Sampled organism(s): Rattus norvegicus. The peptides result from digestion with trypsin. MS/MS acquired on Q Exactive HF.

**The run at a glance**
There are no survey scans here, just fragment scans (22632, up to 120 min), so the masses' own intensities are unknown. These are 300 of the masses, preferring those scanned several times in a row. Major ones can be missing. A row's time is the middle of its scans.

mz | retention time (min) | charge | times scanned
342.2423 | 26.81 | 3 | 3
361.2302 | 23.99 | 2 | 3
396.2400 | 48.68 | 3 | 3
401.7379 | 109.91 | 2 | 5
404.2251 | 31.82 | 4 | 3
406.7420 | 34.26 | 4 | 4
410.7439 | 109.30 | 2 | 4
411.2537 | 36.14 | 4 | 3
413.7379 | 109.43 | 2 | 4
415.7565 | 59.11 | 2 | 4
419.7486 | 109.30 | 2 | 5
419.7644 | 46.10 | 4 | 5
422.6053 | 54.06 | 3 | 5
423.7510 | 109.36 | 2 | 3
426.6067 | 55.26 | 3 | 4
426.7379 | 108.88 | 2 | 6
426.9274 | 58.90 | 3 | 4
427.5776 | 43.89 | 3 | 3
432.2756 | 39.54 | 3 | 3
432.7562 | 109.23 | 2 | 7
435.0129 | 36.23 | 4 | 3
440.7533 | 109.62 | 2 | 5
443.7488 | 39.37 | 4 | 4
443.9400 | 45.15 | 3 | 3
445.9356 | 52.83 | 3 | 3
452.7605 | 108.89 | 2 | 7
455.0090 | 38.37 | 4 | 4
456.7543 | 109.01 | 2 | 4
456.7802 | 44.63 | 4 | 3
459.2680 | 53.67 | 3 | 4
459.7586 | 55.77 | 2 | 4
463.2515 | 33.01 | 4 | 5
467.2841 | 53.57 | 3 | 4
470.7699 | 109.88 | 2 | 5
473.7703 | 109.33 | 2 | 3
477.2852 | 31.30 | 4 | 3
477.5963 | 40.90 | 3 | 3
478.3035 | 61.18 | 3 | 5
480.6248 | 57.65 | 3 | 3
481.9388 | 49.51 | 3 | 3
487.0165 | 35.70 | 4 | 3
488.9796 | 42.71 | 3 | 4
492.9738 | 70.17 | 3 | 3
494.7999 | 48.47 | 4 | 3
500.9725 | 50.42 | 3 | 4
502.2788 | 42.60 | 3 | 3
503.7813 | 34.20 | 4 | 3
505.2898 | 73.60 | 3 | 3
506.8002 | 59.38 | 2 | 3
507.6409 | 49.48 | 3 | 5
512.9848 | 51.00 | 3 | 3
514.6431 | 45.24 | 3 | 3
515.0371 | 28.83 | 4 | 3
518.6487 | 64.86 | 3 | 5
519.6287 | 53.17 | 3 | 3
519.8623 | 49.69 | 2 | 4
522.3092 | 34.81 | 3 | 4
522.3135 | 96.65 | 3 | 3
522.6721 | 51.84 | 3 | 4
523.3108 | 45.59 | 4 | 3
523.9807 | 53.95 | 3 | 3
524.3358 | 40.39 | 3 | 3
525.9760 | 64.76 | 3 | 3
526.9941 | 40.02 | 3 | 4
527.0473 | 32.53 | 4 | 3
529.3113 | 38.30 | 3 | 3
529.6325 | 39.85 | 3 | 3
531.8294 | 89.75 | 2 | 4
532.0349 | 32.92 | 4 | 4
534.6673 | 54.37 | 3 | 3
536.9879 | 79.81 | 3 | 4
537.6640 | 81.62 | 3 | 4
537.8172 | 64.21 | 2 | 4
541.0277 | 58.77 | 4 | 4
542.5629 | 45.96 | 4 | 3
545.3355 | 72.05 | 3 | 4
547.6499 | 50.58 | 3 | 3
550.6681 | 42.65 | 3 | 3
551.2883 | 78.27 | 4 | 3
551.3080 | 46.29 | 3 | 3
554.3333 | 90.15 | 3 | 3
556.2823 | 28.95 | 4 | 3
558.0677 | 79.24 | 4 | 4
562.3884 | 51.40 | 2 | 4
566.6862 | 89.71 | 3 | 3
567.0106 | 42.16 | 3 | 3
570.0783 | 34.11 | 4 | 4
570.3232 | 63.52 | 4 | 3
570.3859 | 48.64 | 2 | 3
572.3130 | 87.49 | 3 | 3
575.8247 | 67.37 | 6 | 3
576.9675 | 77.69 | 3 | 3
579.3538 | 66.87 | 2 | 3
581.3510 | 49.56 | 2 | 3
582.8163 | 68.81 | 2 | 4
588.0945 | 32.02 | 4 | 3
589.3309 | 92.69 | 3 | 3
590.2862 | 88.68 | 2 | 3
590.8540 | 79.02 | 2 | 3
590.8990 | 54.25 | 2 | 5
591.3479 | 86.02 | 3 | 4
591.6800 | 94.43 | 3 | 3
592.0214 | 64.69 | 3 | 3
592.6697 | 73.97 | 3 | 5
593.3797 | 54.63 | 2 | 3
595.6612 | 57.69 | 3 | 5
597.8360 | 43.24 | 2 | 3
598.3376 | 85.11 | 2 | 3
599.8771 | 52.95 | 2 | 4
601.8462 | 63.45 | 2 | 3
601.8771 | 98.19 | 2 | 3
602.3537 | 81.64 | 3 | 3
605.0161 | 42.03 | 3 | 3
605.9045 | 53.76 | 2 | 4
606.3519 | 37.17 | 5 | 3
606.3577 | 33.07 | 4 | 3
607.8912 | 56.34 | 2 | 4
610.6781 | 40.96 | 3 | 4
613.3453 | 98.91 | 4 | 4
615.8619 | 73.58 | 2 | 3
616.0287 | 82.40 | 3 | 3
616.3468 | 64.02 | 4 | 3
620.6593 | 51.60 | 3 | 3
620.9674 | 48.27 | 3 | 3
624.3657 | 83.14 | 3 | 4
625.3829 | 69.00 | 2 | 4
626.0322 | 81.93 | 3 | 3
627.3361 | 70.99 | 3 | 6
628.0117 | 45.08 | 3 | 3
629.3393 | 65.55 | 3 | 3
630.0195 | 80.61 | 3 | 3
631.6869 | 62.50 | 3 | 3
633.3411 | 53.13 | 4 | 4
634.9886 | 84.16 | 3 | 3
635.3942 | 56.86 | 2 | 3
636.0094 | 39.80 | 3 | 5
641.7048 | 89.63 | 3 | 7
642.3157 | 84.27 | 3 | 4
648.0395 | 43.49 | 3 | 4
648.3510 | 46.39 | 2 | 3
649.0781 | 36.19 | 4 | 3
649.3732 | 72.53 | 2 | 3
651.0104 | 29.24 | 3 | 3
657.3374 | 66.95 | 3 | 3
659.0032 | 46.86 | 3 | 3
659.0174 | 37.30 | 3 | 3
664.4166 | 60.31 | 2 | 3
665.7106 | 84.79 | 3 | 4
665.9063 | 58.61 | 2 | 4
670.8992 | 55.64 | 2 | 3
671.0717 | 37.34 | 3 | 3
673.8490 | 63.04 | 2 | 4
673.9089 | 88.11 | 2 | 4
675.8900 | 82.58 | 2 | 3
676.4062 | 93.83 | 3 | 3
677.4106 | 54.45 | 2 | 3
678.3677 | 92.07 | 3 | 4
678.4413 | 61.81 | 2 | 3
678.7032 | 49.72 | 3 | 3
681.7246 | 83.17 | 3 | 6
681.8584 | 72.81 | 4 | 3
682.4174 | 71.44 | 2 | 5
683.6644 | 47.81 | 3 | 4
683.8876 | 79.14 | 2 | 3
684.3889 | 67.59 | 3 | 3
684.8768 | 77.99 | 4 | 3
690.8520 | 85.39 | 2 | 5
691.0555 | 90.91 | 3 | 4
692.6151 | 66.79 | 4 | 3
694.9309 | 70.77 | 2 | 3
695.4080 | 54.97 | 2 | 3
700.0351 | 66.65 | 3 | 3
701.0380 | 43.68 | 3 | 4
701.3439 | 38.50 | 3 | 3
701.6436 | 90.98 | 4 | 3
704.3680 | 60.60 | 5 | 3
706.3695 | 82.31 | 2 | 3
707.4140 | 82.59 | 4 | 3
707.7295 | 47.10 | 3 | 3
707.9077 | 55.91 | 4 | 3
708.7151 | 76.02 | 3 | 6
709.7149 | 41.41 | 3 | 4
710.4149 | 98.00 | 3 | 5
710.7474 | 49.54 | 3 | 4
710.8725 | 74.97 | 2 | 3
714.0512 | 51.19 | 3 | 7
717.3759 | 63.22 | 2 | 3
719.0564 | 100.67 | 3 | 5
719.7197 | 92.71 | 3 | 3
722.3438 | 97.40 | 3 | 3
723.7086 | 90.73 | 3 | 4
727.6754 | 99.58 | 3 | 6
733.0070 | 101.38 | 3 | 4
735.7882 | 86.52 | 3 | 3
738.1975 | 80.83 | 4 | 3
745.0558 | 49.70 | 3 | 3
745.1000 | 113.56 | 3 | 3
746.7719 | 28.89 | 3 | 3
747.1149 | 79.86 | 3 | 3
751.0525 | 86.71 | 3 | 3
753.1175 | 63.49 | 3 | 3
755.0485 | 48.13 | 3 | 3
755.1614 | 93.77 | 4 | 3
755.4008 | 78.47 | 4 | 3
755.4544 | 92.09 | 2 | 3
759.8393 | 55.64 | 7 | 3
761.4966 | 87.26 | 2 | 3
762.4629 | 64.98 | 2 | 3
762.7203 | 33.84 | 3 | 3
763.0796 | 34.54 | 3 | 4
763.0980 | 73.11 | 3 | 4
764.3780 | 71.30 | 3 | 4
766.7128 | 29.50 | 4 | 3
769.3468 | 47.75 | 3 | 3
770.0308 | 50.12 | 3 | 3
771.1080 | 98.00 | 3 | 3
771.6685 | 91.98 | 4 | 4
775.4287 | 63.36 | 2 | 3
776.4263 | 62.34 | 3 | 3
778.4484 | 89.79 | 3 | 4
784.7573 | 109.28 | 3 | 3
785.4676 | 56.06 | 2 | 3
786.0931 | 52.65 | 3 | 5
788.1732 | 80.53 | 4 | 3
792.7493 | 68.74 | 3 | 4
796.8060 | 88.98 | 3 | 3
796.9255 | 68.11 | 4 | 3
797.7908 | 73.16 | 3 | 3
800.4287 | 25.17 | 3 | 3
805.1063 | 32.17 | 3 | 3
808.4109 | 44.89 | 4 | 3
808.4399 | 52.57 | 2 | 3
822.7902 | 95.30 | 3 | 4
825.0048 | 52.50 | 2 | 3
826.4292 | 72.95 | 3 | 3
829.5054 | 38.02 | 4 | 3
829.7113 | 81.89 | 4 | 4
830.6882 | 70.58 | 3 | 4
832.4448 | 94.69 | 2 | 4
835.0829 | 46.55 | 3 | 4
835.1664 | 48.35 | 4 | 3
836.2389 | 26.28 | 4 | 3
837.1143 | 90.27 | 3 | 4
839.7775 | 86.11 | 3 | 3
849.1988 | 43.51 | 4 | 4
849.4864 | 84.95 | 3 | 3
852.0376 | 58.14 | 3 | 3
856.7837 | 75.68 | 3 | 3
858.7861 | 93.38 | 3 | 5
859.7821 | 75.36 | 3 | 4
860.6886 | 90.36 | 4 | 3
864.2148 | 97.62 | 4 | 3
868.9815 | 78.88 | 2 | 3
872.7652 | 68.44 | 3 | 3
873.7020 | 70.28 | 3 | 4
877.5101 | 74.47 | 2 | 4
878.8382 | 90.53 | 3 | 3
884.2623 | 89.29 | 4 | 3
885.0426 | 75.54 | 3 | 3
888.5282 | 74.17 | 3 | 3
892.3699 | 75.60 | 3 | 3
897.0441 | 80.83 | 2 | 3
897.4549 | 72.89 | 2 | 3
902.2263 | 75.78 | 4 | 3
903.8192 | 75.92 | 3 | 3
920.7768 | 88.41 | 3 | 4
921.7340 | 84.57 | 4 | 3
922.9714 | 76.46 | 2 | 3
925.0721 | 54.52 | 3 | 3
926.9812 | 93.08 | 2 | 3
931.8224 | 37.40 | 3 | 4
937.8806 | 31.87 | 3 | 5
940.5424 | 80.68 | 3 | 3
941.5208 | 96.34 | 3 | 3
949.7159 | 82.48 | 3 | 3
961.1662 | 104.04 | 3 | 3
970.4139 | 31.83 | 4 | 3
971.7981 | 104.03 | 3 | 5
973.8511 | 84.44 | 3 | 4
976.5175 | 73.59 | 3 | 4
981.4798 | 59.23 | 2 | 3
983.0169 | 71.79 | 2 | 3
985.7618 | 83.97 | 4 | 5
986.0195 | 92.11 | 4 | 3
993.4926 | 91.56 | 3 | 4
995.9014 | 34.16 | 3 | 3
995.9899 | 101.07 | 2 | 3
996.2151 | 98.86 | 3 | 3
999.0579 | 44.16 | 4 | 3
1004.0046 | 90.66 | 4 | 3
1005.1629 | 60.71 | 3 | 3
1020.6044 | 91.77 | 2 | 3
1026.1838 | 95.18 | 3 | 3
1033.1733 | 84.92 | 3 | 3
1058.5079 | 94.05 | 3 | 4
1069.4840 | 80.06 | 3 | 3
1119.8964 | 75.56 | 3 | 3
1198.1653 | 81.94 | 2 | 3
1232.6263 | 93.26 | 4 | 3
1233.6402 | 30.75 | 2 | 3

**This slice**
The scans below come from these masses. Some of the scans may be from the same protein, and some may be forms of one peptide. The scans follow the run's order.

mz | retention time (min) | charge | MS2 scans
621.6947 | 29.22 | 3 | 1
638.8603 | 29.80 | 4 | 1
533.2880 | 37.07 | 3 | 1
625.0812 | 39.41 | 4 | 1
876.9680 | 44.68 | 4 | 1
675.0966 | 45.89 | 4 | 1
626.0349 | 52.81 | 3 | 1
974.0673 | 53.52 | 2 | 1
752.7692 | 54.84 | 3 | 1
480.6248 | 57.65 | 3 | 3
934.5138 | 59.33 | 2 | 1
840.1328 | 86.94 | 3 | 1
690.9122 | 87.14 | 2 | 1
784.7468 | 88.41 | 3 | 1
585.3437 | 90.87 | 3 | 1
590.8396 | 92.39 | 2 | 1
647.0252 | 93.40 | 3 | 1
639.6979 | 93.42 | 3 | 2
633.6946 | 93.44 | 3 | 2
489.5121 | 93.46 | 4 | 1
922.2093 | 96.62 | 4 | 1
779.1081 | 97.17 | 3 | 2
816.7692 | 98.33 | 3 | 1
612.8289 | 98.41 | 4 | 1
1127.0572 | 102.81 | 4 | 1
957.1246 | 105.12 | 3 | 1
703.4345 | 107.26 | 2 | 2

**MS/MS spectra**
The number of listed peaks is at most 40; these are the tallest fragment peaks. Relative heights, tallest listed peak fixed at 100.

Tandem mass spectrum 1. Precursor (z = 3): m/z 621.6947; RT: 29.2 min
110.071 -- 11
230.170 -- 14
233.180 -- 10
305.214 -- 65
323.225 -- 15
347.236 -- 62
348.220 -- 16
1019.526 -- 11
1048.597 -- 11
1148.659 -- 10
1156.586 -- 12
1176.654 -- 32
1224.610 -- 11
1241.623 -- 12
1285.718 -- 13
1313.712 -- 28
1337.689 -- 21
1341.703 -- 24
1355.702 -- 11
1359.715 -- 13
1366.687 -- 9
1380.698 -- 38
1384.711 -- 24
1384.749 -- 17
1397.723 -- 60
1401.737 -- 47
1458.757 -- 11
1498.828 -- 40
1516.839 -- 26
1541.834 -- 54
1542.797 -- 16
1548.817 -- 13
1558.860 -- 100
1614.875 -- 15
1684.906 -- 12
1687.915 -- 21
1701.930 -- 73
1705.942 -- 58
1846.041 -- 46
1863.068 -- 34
Top hit: no confident match

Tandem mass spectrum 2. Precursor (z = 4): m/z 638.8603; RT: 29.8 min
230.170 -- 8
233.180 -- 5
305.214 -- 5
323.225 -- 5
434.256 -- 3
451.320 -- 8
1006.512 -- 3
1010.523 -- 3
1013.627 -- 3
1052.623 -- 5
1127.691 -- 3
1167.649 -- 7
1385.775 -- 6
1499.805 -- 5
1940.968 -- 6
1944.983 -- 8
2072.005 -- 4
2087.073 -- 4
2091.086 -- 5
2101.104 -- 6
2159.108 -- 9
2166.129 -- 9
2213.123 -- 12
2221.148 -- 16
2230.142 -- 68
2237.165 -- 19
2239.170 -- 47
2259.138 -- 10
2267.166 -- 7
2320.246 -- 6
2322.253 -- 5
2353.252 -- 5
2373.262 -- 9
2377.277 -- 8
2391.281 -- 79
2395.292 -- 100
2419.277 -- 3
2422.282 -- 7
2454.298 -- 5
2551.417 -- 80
Top hit: (tmtpro)-EAK(tmtpro)DDEEK(tmtpro)EDK(tmtpro)
Posterior probability: 90%
Ions assigned:
mz,ion
305.214,tag ion
434.256,b1
451.320,y1
1052.623,b4
1127.691,y4
1167.649,b5
1385.775,y6

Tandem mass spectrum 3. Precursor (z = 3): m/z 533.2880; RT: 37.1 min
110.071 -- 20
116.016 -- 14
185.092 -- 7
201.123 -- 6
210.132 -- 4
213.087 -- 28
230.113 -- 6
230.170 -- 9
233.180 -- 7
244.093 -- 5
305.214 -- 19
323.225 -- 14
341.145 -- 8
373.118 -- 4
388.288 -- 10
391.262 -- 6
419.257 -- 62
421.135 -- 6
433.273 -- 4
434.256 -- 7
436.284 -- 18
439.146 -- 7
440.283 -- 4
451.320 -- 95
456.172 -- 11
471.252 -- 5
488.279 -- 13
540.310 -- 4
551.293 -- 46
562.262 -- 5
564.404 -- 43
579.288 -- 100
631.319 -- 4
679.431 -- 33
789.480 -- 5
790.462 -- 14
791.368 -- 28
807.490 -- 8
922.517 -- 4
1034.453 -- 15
Top hit: (tmtpro)-NC(cam)PDQDLK(tmtpro)
Posterior probability: 99%
Ions assigned:
mz,ion
185.092,internal PD-28
213.087,internal PD
244.093,internal DQ
305.214,tag ion
341.145,internal PDQ
373.118,internal C(cam)PD
391.262,a1
419.257,b1
451.320,y1
456.172,internal PDQD
551.293,a2
562.262,b2-17
564.404,y2
579.288,b2
679.431,y3
789.480,y4-18
790.462,y4-17
791.368,b4
807.490,y4
922.517,y5
1034.453,b6

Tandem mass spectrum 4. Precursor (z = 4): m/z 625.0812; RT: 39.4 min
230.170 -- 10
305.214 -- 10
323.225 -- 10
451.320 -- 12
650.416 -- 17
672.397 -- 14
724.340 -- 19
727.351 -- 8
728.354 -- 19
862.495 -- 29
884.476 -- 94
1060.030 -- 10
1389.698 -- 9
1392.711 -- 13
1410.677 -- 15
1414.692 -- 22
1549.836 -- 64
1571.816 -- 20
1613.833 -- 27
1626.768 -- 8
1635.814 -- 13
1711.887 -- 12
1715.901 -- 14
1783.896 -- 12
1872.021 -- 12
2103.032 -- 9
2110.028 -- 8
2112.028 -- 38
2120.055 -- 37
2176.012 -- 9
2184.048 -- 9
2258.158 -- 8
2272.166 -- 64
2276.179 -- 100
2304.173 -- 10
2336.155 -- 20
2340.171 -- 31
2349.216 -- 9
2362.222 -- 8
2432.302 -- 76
Top hit: (tmtpro)-M(ox)LGGEEEK(tmtpro)DPDAQK(tmtpro) with a sodium ion in place of a proton (+21.982 Da); the site is not settled
Posterior probability: 25%
Runners-up: something else (75%)
Ions assigned:
mz,ion
305.214,tag ion
451.320,y1
650.416,y3
884.476,y5
1549.836,b9-64
1613.833,b9
1783.896,b11-64

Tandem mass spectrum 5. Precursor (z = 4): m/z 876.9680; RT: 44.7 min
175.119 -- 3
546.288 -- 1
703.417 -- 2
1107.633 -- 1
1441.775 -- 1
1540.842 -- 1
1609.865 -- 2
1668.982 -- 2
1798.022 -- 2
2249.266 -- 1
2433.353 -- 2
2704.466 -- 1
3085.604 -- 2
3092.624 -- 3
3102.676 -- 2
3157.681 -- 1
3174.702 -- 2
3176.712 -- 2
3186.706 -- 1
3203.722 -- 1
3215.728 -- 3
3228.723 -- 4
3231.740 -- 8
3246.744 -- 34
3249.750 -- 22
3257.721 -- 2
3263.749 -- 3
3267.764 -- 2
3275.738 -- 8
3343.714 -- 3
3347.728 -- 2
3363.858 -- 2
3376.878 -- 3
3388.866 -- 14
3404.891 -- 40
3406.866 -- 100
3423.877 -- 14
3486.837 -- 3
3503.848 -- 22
Top hit: (tmtpro)-AGGGRPSSPSPSVVS(ph)EK(tmtpro)EK(tmtpro)EELER
Posterior probability: 85%
Runners-up: something else (15%)
Ions assigned:
mz,ion
175.119,y1
546.288,y4
703.417,b5
1107.633,y6
1441.775,b13
1540.842,b14
1609.865,b15-98
1668.982,y8
1798.022,y9
2249.266,y14-98
2433.353,y16-98
2704.466,y19-98

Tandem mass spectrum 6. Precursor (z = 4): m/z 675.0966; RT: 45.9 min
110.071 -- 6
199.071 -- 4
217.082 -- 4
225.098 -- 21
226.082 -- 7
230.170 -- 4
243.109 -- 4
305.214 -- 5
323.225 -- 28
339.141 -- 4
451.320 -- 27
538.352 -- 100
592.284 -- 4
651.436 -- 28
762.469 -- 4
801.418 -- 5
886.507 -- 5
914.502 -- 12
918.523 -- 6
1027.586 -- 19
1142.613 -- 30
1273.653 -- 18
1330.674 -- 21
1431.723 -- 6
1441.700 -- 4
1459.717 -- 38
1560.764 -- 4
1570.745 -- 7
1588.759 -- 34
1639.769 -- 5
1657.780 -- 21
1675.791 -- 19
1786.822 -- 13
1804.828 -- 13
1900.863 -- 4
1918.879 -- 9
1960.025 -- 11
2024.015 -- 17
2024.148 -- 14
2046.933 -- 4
Top hit: (tmtpro)-SHNASIIDMGEESENQLSK(tmtpro)
Posterior probability: 99%
Ions assigned:
mz,ion
110.071,H immonium
199.071,internal ES-18
217.082,internal ES
243.109,internal NQ
305.214,tag ion
451.320,y1
538.352,y2
651.436,y3
762.469,y4-17
801.418,b5
886.507,a6
914.502,b6
1027.586,b7
1142.613,b8
1273.653,b9
1330.674,b10
1431.723,a11
1441.700,b11-18
1459.717,b11
1560.764,a12
1570.745,b12-18
1588.759,b12
1657.780,b13-18
1675.791,b13
1786.822,b14-18
1804.828,b14
1900.863,b15-18
1918.879,b15
2046.933,b16

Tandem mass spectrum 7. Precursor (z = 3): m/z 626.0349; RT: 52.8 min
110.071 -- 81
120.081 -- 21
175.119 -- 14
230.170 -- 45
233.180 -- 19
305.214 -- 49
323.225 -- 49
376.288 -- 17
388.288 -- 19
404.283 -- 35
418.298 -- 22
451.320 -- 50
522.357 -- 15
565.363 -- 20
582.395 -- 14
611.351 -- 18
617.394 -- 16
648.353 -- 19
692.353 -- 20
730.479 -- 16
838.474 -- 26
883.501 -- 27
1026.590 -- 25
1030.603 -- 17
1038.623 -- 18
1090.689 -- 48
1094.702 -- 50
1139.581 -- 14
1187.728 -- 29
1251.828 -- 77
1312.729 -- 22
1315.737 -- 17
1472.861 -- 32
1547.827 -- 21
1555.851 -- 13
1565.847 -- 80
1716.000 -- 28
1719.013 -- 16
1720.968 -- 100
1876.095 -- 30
Top hit: (tmtpro)-K(tmtpro)WDSWNK(tmtpro)
Posterior probability: 75%
Runners-up: something else (25%)
Ions assigned:
mz,ion
305.214,tag ion
451.320,y1
565.363,y2
838.474,y4
1038.623,b3
1139.581,y6
1876.095,precursor

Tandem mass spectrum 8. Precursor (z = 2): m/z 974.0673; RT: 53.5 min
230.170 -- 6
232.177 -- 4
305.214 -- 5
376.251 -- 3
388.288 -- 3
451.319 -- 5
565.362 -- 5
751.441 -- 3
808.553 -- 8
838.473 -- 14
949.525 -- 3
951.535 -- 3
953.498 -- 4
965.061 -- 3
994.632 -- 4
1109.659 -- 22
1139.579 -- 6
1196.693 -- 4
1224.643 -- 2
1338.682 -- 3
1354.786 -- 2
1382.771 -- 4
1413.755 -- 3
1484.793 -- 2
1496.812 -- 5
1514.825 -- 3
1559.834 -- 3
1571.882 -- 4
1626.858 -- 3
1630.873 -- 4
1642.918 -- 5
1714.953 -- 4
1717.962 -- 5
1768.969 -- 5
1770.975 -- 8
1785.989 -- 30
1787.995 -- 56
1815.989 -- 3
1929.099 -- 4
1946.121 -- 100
Top hit: (tmtpro)-AK(tmtpro)WDSWNK(tmtpro)
Posterior probability: 99%
Ions assigned:
mz,ion
305.214,tag ion
376.251,b1
451.319,y1
565.362,y2
751.441,y3
808.553,b2
838.473,y4
953.498,y5
965.061,precursor-18^2+
994.632,b3
1109.659,b4
1139.579,y6
1196.693,b5
1382.771,b6
1496.812,b7
1571.882,y7

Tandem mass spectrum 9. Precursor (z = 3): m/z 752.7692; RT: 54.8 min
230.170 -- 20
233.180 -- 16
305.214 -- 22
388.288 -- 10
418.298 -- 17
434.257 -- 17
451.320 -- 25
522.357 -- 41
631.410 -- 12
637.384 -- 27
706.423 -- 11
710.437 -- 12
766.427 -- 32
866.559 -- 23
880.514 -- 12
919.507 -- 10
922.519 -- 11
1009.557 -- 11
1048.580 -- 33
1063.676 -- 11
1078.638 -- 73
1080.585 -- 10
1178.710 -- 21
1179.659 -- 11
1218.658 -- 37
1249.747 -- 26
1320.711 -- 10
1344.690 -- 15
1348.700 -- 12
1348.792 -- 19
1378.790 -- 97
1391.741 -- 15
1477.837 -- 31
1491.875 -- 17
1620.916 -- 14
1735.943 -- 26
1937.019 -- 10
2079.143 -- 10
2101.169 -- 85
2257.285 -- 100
Top hit: (tmtpro)-EK(tmtpro)PDVAEIEDAK(tmtpro)
Posterior probability: 95%
Ions assigned:
mz,ion
305.214,tag ion
434.257,b1
451.320,y1
522.357,y2
637.384,y3
766.427,y4
866.559,b2
1078.638,b4

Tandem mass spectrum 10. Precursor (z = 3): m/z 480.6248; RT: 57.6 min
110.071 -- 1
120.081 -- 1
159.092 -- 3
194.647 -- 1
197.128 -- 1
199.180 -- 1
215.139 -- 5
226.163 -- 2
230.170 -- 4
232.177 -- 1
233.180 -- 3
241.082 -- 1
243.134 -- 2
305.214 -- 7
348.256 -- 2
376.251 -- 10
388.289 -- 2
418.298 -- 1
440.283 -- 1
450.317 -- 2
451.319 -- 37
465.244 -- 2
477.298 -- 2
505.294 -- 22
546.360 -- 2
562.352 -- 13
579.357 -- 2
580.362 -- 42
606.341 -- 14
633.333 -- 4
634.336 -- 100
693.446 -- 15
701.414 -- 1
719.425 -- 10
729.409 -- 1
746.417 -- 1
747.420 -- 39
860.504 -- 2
Top hit: (tmtpro)-AEEILEK(tmtpro)
Posterior probability: 99%
Ions assigned:
mz,ion
215.139,internal EI-28
226.163,y1^2+
243.134,internal EI
305.214,tag ion
348.256,a1
376.251,b1
451.319,y1
477.298,a2
505.294,b2
562.352,y2-18
580.362,y2
606.341,a3
634.336,b3
693.446,y3
719.425,a4
729.409,b4-18
747.420,b4
860.504,b5

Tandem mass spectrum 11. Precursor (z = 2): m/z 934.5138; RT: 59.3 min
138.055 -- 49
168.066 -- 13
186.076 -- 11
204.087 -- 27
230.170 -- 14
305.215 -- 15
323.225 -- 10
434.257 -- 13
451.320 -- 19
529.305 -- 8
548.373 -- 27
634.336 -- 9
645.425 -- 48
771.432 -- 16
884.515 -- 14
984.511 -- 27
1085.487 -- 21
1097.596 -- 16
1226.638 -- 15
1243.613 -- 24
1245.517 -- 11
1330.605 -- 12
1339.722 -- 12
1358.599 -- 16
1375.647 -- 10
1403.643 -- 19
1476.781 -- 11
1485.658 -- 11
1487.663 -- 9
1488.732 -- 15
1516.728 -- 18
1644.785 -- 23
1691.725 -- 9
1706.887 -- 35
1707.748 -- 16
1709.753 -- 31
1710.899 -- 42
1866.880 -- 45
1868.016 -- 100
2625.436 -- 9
Top hit: (tmtpro)-SHLELPLEENLNR
Posterior probability: 90%
Ions assigned:
mz,ion
305.215,tag ion
529.305,b2
771.432,b4
884.515,b5
984.511,y8
1097.596,y9
1226.638,y10
1339.722,y11
1476.781,y12
1868.016,precursor

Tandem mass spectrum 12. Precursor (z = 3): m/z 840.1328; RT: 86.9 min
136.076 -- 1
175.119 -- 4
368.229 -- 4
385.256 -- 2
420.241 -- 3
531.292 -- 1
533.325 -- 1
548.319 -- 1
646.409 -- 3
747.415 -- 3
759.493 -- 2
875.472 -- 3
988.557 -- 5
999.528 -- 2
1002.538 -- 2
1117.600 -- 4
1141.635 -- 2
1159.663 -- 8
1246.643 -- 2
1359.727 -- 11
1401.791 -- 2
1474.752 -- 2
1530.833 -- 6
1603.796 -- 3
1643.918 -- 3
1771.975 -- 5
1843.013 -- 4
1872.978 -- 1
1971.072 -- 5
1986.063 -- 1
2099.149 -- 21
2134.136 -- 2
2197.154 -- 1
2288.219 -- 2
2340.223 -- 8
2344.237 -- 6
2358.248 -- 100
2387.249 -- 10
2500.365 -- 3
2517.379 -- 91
Top hit: (tmtpro)-DIILREDLEELQAQYPIR
Posterior probability: 99%
Ions assigned:
mz,ion
136.076,Y immonium
175.119,y1
368.229,y3-17
385.256,y3
420.241,b1
531.292,y4-17
533.325,b2
548.319,y4
646.409,b3
747.415,y6
759.493,b4
875.472,y7
988.557,y8
1117.600,y9
1159.663,b7
1246.643,y10
1359.727,y11
1401.791,b9
1474.752,y12
1530.833,b10
1603.796,y13
1643.918,b11
1771.975,b12
1843.013,b13
1872.978,y15
1971.072,b14
1986.063,y16
2099.149,y17
2134.136,b15

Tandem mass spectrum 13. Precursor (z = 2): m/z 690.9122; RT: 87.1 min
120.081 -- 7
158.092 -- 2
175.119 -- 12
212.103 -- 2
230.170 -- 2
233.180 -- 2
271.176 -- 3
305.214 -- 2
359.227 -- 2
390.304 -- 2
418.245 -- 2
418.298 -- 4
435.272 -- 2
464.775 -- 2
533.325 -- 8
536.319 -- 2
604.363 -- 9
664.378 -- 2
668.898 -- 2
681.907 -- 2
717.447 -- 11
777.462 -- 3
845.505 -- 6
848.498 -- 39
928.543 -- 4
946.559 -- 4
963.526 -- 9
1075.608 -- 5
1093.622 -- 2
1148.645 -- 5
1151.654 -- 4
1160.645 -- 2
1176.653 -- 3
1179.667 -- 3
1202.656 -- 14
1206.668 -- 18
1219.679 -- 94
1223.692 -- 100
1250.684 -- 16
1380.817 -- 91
Top hit: (tmtpro)-LDALQTFIR
Posterior probability: 99%
Ions assigned:
mz,ion
120.081,F immonium
158.092,y1-17
175.119,y1
271.176,y2-17
305.214,tag ion
390.304,a1
418.245,y3-17
418.298,b1
435.272,y3
533.325,b2
536.319,y4
604.363,b3
664.378,y5
681.907,precursor-18^2+
717.447,b4
777.462,y6
845.505,b5
848.498,y7
928.543,b6-18
946.559,b6
963.526,y8
1075.608,b7-18
1093.622,b7
1380.817,precursor

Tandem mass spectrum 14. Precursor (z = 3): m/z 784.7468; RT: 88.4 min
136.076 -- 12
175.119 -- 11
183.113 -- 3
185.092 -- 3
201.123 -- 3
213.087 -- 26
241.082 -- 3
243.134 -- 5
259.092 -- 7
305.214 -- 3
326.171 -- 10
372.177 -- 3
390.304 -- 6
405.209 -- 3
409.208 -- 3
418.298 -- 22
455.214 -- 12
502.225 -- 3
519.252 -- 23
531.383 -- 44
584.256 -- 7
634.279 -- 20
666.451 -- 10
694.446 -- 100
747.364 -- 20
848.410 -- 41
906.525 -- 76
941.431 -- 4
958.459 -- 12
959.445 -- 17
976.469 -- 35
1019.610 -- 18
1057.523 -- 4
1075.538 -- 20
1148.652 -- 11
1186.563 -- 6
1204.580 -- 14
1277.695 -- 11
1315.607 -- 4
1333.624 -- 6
Top hit: (tmtpro)-ILYPDLEEVQTLDNTER
Posterior probability: 99%
Ions assigned:
mz,ion
136.076,Y immonium
175.119,y1
185.092,internal PD-28
213.087,internal PD
241.082,internal EE-18
243.134,internal LE
259.092,internal EE
305.214,tag ion
326.171,internal PDL
372.177,internal LEE
390.304,a1
405.209,y3
418.298,b1
455.214,internal PDLE
502.225,y4-17
519.252,y4
531.383,b2
584.256,internal PDLEE
634.279,y5
666.451,a3
694.446,b3
747.364,y6
848.410,y7
906.525,b5
958.459,y8-18
959.445,y8-17
976.469,y8
1019.610,b6
1057.523,y9-18
1075.538,y9
1148.652,b7
1186.563,y10-18
1204.580,y10
1277.695,b8
1315.607,y11-18
1333.624,y11

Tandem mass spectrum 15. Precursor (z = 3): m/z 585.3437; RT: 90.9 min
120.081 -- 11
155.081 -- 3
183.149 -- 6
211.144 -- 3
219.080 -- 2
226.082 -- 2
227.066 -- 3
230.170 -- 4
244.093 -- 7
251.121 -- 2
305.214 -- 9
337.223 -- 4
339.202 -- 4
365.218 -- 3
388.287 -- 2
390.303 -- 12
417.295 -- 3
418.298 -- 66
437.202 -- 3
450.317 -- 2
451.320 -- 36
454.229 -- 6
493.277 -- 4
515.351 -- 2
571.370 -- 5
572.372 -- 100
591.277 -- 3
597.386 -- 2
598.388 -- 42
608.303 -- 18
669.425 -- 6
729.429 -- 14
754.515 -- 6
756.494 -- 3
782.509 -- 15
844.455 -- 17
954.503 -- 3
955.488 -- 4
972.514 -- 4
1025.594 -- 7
Top hit: (tmtpro)-LPGPLQDMFK(tmtpro)
Posterior probability: 99%
Ions assigned:
mz,ion
120.081,F immonium
155.081,internal PG
183.149,internal PL-28
211.144,internal PL
244.093,internal QD
305.214,tag ion
339.202,internal PLQ
365.218,y3^2+
390.303,a1
418.298,b1
451.320,y1
454.229,internal PLQD
493.277,internal PGPLQ
515.351,b2
572.372,b3
598.388,y2
608.303,internal PGPLQD
669.425,b4
729.429,y3
754.515,a5
782.509,b5
844.455,y4
954.503,y5-18
955.488,y5-17
972.514,y5
1025.594,b7

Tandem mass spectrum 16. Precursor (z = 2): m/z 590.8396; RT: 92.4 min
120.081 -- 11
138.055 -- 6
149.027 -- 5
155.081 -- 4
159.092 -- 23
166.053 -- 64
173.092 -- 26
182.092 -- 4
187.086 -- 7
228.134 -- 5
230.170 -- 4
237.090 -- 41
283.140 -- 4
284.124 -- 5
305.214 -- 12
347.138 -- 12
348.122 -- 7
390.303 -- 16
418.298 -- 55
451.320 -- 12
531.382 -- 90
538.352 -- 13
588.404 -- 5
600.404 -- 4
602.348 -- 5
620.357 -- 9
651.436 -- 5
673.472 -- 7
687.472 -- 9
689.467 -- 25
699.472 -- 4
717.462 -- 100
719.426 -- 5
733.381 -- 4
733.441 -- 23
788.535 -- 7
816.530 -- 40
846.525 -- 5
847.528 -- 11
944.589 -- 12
Top hit: (tmtpro)-ILWVQAM(ox)
Posterior probability: 99%
Ions assigned:
mz,ion
159.092,W immonium
166.053,y1
173.092,y2-64
228.134,internal VQ
237.090,y2
305.214,tag ion
347.138,y3-18
348.122,y3-17
390.303,a1
418.298,b1
531.382,b2
689.467,a3
717.462,b3
788.535,a4
816.530,b4
944.589,b5

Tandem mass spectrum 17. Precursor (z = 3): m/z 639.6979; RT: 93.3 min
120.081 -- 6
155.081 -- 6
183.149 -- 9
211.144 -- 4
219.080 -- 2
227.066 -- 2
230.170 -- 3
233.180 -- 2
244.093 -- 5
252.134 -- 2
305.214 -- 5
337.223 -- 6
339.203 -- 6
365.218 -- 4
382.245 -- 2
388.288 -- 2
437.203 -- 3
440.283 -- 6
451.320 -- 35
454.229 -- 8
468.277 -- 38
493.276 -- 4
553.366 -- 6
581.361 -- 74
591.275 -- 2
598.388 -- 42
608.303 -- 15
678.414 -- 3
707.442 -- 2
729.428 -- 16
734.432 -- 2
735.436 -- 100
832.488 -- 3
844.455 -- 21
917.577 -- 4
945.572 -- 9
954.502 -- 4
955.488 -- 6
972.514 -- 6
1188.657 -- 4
Relative to scan 15, this peptide measures about 163.06 Da heavier. Recurring here: that scan's y1, y2, y3, y3^2+, y4 and y5. Moved by the same mass: that scan's b1 to 581.361 (b2 here), b2 to 678.414 (b3 here), b3 to 735.436 (b4 here), b4 to 832.488 (b5 here), b5 to 945.572 (b6 here).
Top hit: (tmtpro)-YLPGPLQDMFK(tmtpro)
Posterior probability: 99%
Ions assigned:
mz,ion
120.081,F immonium
155.081,internal PG
183.149,internal LP-28
211.144,internal LP
244.093,internal QD
252.134,internal PGP
305.214,tag ion
339.203,internal PLQ
365.218,y3^2+
440.283,a1
451.320,y1
454.229,internal PLQD
468.277,b1
493.276,internal PGPLQ
553.366,a2
581.361,b2
598.388,y2
608.303,internal PGPLQD
678.414,b3
707.442,a4
729.428,y3
735.436,b4
832.488,b5
844.455,y4
917.577,a6
945.572,b6
954.502,y5-18
955.488,y5-17
972.514,y5
1188.657,b8

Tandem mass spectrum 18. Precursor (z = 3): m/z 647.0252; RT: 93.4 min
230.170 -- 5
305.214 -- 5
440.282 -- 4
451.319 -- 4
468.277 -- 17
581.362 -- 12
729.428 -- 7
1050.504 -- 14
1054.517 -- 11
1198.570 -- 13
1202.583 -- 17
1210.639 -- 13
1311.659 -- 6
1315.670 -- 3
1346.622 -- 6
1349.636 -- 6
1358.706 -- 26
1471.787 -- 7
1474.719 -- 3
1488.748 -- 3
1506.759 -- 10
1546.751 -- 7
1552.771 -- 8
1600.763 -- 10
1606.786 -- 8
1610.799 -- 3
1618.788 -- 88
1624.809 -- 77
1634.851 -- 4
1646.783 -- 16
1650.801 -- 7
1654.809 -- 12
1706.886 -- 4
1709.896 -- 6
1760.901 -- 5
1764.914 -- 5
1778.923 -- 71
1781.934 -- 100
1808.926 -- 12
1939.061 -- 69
Top hit: (tmtpro)-YLPGPLQDMFK(tmtpro) and a sodium ion in place of a proton (+21.982 Da), position not fixed by the fragments
Posterior probability: 35%
Runners-up: something else (65%)
Ions assigned:
mz,ion
305.214,tag ion
440.282,a1
451.319,y1
468.277,b1
581.362,b2
729.428,y3
1210.639,b8
1358.706,y9
1471.787,y10
1488.748,b10
1939.061,precursor

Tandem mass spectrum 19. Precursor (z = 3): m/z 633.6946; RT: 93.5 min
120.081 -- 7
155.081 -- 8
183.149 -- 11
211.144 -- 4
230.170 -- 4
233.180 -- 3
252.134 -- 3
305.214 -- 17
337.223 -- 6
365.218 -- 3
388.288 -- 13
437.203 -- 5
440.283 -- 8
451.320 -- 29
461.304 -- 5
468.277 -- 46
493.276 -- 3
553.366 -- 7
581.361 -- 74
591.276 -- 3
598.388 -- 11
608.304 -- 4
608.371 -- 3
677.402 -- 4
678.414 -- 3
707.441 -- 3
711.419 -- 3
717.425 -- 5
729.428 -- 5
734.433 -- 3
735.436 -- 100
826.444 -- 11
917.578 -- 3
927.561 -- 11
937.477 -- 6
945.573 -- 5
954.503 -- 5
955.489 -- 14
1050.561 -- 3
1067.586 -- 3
Compared with scan 17, the neutral mass is about 18.01 Da lighter. The peaks in common include that scan's b2, b3, b4, b6, y1, y2, y3 and y3^2+. Moved by the same mass: scan 17's y4 to 826.444, y5 to 954.503.
Top hit: (tmtpro)-YLPGPLQD(-h2o)MFK(tmtpro)
Posterior probability: 90%
Ions assigned:
mz,ion
120.081,F immonium
155.081,internal PG
183.149,internal LP-28
211.144,internal LP
252.134,internal PGP
305.214,tag ion
365.218,y3^2+
440.283,a1
451.320,y1
468.277,b1
493.276,internal PGPLQ
553.366,a2
581.361,b2
598.388,y2
678.414,b3
707.441,a4
711.419,y3-18
717.425,b4-18
729.428,y3
735.436,b4
826.444,y4
917.578,a6
927.561,b6-18
937.477,y5-17
945.573,b6
954.503,y5
1050.561,y6-17
1067.586,y6

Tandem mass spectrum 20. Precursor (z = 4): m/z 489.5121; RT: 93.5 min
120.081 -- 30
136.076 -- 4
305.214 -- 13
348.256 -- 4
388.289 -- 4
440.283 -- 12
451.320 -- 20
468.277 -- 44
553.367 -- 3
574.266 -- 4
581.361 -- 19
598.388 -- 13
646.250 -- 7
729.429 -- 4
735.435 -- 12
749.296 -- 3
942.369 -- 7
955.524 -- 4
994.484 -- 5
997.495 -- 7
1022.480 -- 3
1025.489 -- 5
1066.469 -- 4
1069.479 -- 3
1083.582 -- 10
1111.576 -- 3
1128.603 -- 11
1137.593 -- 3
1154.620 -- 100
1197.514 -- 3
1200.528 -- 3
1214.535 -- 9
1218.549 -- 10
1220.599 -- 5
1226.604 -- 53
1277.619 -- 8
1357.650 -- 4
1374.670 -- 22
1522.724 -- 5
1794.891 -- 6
Compared with scan 17, this peptide measures about 37.95 Da heavier. The peaks in common include scan 17's b1, b2, b4, y1, y2 and y3. Shifted by that mass: scan 17's b8 to 1226.604.
Top hit: (tmtpro)-YLPGPLQDMFK(tmtpro) and a calcium ion in place of two protons (+37.947 Da), position not fixed by the fragments
Posterior probability: 90%
Ions assigned:
mz,ion
120.081,F immonium
136.076,Y immonium
305.214,tag ion
440.283,a1
451.320,y1
468.277,b1
553.367,a2
581.361,b2
598.388,y2
646.250,internal PGPLQD(ca)
729.429,y3
735.435,b4
1220.599,y7
1226.604,b8
1277.619,y8
1357.650,b9
1374.670,y9

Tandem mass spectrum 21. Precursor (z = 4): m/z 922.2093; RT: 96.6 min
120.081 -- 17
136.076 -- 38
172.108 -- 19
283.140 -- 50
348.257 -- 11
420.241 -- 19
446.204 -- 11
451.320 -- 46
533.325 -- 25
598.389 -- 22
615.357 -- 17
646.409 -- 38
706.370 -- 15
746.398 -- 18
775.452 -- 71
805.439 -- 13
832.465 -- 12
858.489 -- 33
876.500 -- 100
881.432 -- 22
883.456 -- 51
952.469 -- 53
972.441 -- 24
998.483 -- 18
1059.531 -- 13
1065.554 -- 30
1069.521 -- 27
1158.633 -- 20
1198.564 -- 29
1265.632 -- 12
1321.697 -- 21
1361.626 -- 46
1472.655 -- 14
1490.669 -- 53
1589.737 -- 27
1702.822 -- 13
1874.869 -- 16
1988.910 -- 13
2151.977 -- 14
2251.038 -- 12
Top hit: (tmtpro)-DLLETPGQYLVYNGDLVEYEADHMAQLQR picked at isotope +1
Posterior probability: 98%
Ions assigned:
mz,ion
136.076,Y immonium
283.140,internal PGQ
420.241,b1
446.204,internal PGQY
533.325,b2
615.357,y5
646.409,b3
746.398,y6
775.452,b4
858.489,b5-18
876.500,b5
883.456,y7
998.483,y8
1069.521,y9
1158.633,b8
1198.564,y10
1321.697,b9
1361.626,y11
1472.655,y12-18
1490.669,y12
1589.737,y13
1702.822,y14
1874.869,y16
1988.910,y17
2151.977,y18
2251.038,y19

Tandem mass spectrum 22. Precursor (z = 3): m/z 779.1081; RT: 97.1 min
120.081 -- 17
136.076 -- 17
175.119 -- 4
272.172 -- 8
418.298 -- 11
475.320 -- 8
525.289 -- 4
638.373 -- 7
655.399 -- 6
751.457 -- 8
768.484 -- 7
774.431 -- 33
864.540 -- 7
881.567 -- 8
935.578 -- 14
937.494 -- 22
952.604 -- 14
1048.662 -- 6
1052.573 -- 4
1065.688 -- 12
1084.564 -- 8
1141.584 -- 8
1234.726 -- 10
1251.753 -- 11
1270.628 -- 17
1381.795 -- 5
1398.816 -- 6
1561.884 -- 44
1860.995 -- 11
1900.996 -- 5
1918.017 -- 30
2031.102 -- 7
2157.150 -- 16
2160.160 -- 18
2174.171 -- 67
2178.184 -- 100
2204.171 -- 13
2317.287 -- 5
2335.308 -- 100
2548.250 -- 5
Top hit: (tmtpro)-LGPSDYFGEIALLLNRPR
Posterior probability: 99%
Ions assigned:
mz,ion
120.081,F immonium
136.076,Y immonium
175.119,y1
272.172,y2
418.298,b1
475.320,b2
525.289,y4-17
638.373,y5-17
655.399,y5
751.457,y6-17
768.484,y6
774.431,b5
864.540,y7-17
881.567,y7
935.578,y8-17
937.494,b6
952.604,y8
1048.662,y9-17
1065.688,y9
1084.564,b7
1141.584,b8
1234.726,y11-17
1251.753,y11
1270.628,b9
1381.795,y12-17
1398.816,y12
1561.884,y13
1860.995,y16
1900.996,y17-17
1918.017,y17
2335.308,precursor

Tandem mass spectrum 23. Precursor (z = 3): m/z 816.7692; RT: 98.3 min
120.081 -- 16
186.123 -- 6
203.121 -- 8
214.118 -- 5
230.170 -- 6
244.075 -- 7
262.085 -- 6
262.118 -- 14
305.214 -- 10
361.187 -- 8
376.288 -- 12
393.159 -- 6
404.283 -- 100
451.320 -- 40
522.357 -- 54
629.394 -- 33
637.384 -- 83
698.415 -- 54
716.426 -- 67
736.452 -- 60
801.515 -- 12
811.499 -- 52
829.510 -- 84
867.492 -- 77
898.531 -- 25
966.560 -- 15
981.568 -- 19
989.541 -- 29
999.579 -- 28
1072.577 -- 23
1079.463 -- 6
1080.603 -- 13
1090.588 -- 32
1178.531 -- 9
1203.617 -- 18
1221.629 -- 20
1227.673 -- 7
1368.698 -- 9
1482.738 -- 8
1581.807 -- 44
Top hit: (tmtpro)-VPQSIC(cam)TMFNVMVDAK(tmtpro)
Posterior probability: 99%
Ions assigned:
mz,ion
120.081,F immonium
186.123,internal NV-28
214.118,internal NV
244.075,internal C(cam)T-18
262.085,internal C(cam)T
262.118,internal FN
305.214,tag ion
361.187,internal FNV
376.288,a1
393.159,internal MFN
404.283,b1
451.320,y1
522.357,y2
629.394,b3
637.384,y3
698.415,b4-18
716.426,b4
736.452,y4
801.515,a5
811.499,b5-18
829.510,b5
867.492,y5
966.560,y6
989.541,b6
1072.577,b7-18
1080.603,y7
1090.588,b7
1203.617,b8-18
1221.629,b8
1227.673,y8
1368.698,b9
1482.738,b10
1581.807,b11

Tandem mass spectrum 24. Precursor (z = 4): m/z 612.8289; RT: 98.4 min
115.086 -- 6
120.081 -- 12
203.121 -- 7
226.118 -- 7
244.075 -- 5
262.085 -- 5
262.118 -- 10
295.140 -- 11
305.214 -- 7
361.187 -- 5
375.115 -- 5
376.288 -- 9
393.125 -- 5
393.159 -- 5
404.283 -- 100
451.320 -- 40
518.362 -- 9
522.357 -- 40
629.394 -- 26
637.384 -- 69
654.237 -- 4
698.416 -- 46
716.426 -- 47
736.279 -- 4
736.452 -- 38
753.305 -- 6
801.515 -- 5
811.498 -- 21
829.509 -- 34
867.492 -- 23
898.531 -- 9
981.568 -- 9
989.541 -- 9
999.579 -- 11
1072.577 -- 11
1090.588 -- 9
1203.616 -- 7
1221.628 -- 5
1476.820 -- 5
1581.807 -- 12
The same neutral mass as scan 23, at another charge and at about the same time. The peaks in common include that scan's b7, b8, b11, y1, y2, y3, y4 and y5.
Top hit: (tmtpro)-VPQSIC(cam)TMFNVMVDAK(tmtpro)
Posterior probability: 99%
Ions assigned:
mz,ion
120.081,F immonium
226.118,internal PQ
244.075,internal C(cam)T-18
262.085,internal C(cam)T
262.118,internal FN
305.214,tag ion
361.187,internal FNV
375.115,internal C(cam)TM-18
376.288,a1
393.125,internal C(cam)TM
393.159,internal MFN
404.283,b1
451.320,y1
522.357,y2
629.394,b3
637.384,y3
698.416,b4-18
716.426,b4
736.452,y4
801.515,a5
811.498,b5-18
829.509,b5
867.492,y5
989.541,b6
1072.577,b7-18
1090.588,b7
1203.616,b8-18
1221.628,b8
1581.807,b11

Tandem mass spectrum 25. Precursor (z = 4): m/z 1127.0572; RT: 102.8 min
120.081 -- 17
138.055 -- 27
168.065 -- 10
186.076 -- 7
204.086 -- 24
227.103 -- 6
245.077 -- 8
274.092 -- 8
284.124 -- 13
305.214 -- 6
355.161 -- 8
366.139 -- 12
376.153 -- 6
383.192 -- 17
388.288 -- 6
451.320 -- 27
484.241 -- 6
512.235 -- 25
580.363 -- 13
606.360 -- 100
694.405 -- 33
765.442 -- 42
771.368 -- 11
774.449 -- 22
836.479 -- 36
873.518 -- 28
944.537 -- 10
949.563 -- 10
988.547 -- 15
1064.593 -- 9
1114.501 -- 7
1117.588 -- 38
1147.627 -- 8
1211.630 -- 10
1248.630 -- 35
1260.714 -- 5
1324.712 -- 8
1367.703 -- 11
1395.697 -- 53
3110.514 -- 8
Top hit: (ac)-MK(tmtpro)PAVDEMFPEGAGPYVDLDEAGGSTGLLM(ox)DLAANEK(tmtpro)
Posterior probability: 90%
Ions assigned:
mz,ion
120.081,F immonium
227.103,internal PE
245.077,internal DE
284.124,internal PEG
305.214,tag ion
355.161,internal PEGA
376.153,internal LM(ox)D
383.192,internal PAVD
451.320,y1
512.235,internal PAVDE
580.363,y2
606.360,b2
694.405,y3
765.442,y4
774.449,b4
836.479,y5
873.518,b5
949.563,y6
988.547,b6
1064.593,y7
1117.588,b7
1147.627,y8-64
1211.630,y8
1248.630,b8
1260.714,y9-64
1324.712,y9
1367.703,a9
1395.697,b9
3110.514,y28

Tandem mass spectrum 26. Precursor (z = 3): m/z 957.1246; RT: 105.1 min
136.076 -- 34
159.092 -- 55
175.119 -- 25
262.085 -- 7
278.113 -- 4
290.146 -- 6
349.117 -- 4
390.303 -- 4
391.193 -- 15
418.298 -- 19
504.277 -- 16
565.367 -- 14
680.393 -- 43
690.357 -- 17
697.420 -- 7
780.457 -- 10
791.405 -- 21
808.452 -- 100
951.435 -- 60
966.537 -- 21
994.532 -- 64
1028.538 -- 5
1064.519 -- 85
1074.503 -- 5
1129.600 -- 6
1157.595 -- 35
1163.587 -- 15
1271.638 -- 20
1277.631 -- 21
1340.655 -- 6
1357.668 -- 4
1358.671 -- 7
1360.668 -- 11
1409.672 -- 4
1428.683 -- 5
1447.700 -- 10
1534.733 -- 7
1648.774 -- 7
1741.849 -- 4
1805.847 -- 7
Top hit: (tmtpro)-LFDQWYNSSM(ox)NVIC(cam)TWLTDR
Posterior probability: 99%
Ions assigned:
mz,ion
136.076,Y immonium
159.092,W immonium
175.119,y1
262.085,internal M(ox)N
278.113,internal YN
290.146,y2
349.117,internal SM(ox)N
390.303,a1
391.193,y3
418.298,b1
504.277,y4
565.367,b2
680.393,b3
690.357,y5
780.457,a4
791.405,y6
808.452,b4
951.435,y7
966.537,a5
994.532,b5
1064.519,y8
1129.600,a6
1157.595,b6
1163.587,y9
1271.638,b7
1277.631,y10
1340.655,b8-18
1358.671,b8
1360.668,y11-64
1428.683,b9-17
1447.700,y12-64
1534.733,y13-64
1648.774,y14-64
1741.849,b12-64
1805.847,b12

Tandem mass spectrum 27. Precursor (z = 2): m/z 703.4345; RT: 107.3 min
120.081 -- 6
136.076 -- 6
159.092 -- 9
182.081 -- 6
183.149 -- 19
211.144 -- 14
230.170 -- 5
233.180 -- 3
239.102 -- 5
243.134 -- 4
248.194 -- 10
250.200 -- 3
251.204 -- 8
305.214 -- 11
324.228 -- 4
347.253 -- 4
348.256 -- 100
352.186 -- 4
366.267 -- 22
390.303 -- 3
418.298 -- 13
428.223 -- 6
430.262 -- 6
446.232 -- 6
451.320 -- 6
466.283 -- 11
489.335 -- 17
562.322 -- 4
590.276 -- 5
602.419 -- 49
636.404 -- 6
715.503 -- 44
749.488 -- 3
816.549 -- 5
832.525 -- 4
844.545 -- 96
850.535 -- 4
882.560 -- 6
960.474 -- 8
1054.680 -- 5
Top hit: (tmtpro)-IALLEPLLGY
Posterior probability: 99%
Ions assigned:
mz,ion
136.076,Y immonium
182.081,y1
183.149,internal PL-28
211.144,internal PL
239.102,y2
243.134,internal LE
305.214,tag ion
324.228,internal PLL
352.186,y3
390.303,a1
418.298,b1
489.335,b2
562.322,y5
602.419,b3
715.503,b4
816.549,a5
844.545,b5
1054.680,b7

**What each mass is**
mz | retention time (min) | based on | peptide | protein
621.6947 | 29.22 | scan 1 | unknown | -
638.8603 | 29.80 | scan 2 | (tmtpro)-EAK(tmtpro)DDEEK(tmtpro)EDK(tmtpro) | Hmgn5
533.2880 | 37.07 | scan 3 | (tmtpro)-NC(cam)PDQDLK(tmtpro) | Cadps
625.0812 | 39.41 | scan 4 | (tmtpro)-M(ox)LGGEEEK(tmtpro)DPDAQK(tmtpro) with a sodium ion in place of a proton (+21.982 Da) (unlocalised) (only a guess) | Cplx2, if the peptide is right
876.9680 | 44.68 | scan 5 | (tmtpro)-AGGGRPSSPSPSVVS(ph)EK(tmtpro)EK(tmtpro)EELER | Cadps
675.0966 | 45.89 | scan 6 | (tmtpro)-SHNASIIDMGEESENQLSK(tmtpro) | Cadps
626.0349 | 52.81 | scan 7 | (tmtpro)-K(tmtpro)WDSWNK(tmtpro) (uncertain) | Dbi, if the peptide is right
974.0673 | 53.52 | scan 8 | (tmtpro)-AK(tmtpro)WDSWNK(tmtpro) | Dbi
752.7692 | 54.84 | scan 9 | (tmtpro)-EK(tmtpro)PDVAEIEDAK(tmtpro) | Hmgn5
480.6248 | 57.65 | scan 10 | (tmtpro)-AEEILEK(tmtpro) | Rpl11
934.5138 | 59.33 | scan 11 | (tmtpro)-SHLELPLEENLNR | Ccdc124
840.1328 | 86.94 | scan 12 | (tmtpro)-DIILREDLEELQAQYPIR | Cyb5r1
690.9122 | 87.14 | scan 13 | (tmtpro)-LDALQTFIR | Cadps
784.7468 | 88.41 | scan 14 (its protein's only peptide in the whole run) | (tmtpro)-ILYPDLEEVQTLDNTER | Dut (rests on one peptide)
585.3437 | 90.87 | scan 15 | (tmtpro)-LPGPLQDMFK(tmtpro) | Cplx2 (or a close relative)
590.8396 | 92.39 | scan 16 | (tmtpro)-ILWVQAM(ox) | Cadps
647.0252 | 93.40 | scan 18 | (tmtpro)-YLPGPLQDMFK(tmtpro), carrying a sodium ion in place of a proton (+21.982 Da) at an undetermined site (only a guess) | Cplx2 (or a close relative), if the peptide is right
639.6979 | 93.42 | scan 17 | (tmtpro)-YLPGPLQDMFK(tmtpro) | Cplx2 (or a close relative)
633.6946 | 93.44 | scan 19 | (tmtpro)-YLPGPLQD(-h2o)MFK(tmtpro) | Cplx2 (or a close relative)
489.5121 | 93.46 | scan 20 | (tmtpro)-YLPGPLQDMFK(tmtpro) + a calcium ion in place of two protons (+37.947 Da) (site open) | Cplx2 (or a close relative)
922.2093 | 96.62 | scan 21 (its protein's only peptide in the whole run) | (tmtpro)-DLLETPGQYLVYNGDLVEYEADHMAQLQR picked at isotope +1 | Exoc8 (rests on one peptide)
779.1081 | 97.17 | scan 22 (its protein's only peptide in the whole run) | (tmtpro)-LGPSDYFGEIALLLNRPR | Prkar1b (rests on one peptide)
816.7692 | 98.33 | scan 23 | (tmtpro)-VPQSIC(cam)TMFNVMVDAK(tmtpro) | Cadps
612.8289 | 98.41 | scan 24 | (tmtpro)-VPQSIC(cam)TMFNVMVDAK(tmtpro) | Cadps
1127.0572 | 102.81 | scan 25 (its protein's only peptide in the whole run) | (ac)-MK(tmtpro)PAVDEMFPEGAGPYVDLDEAGGSTGLLM(ox)DLAANEK(tmtpro) | Cops9 (rests on one peptide)
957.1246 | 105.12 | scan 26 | (tmtpro)-LFDQWYNSSM(ox)NVIC(cam)TWLTDR | Cadps
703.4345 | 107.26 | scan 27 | (tmtpro)-IALLEPLLGY | Appl1

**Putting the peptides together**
- Scans 2 and 9: 2 peptides of High mobility group nucleosome-binding domain-containing protein 5 (Hmgn5, B4F777). These scans cover residues 159-181 of its 429 residues.
- Scans 3, 5, 6, 13, 16, 23, 24 and 26: 7 peptides of Calcium-dependent secretion activator 1 (Cadps, Q62717). These scans cover residues 82-105, 371-389, 500-507, 611-617, 1007-1015, 1066-1081 and 1193-1212 of its 1289 residues.
- Scans 15, 17, 19 and 20: 2 peptides of Complexin-2 (Cplx2, P84087). These scans cover residues 123-133 of its 134 residues. Each could also come from a close relative. Scans 4 and 18 may belong here too.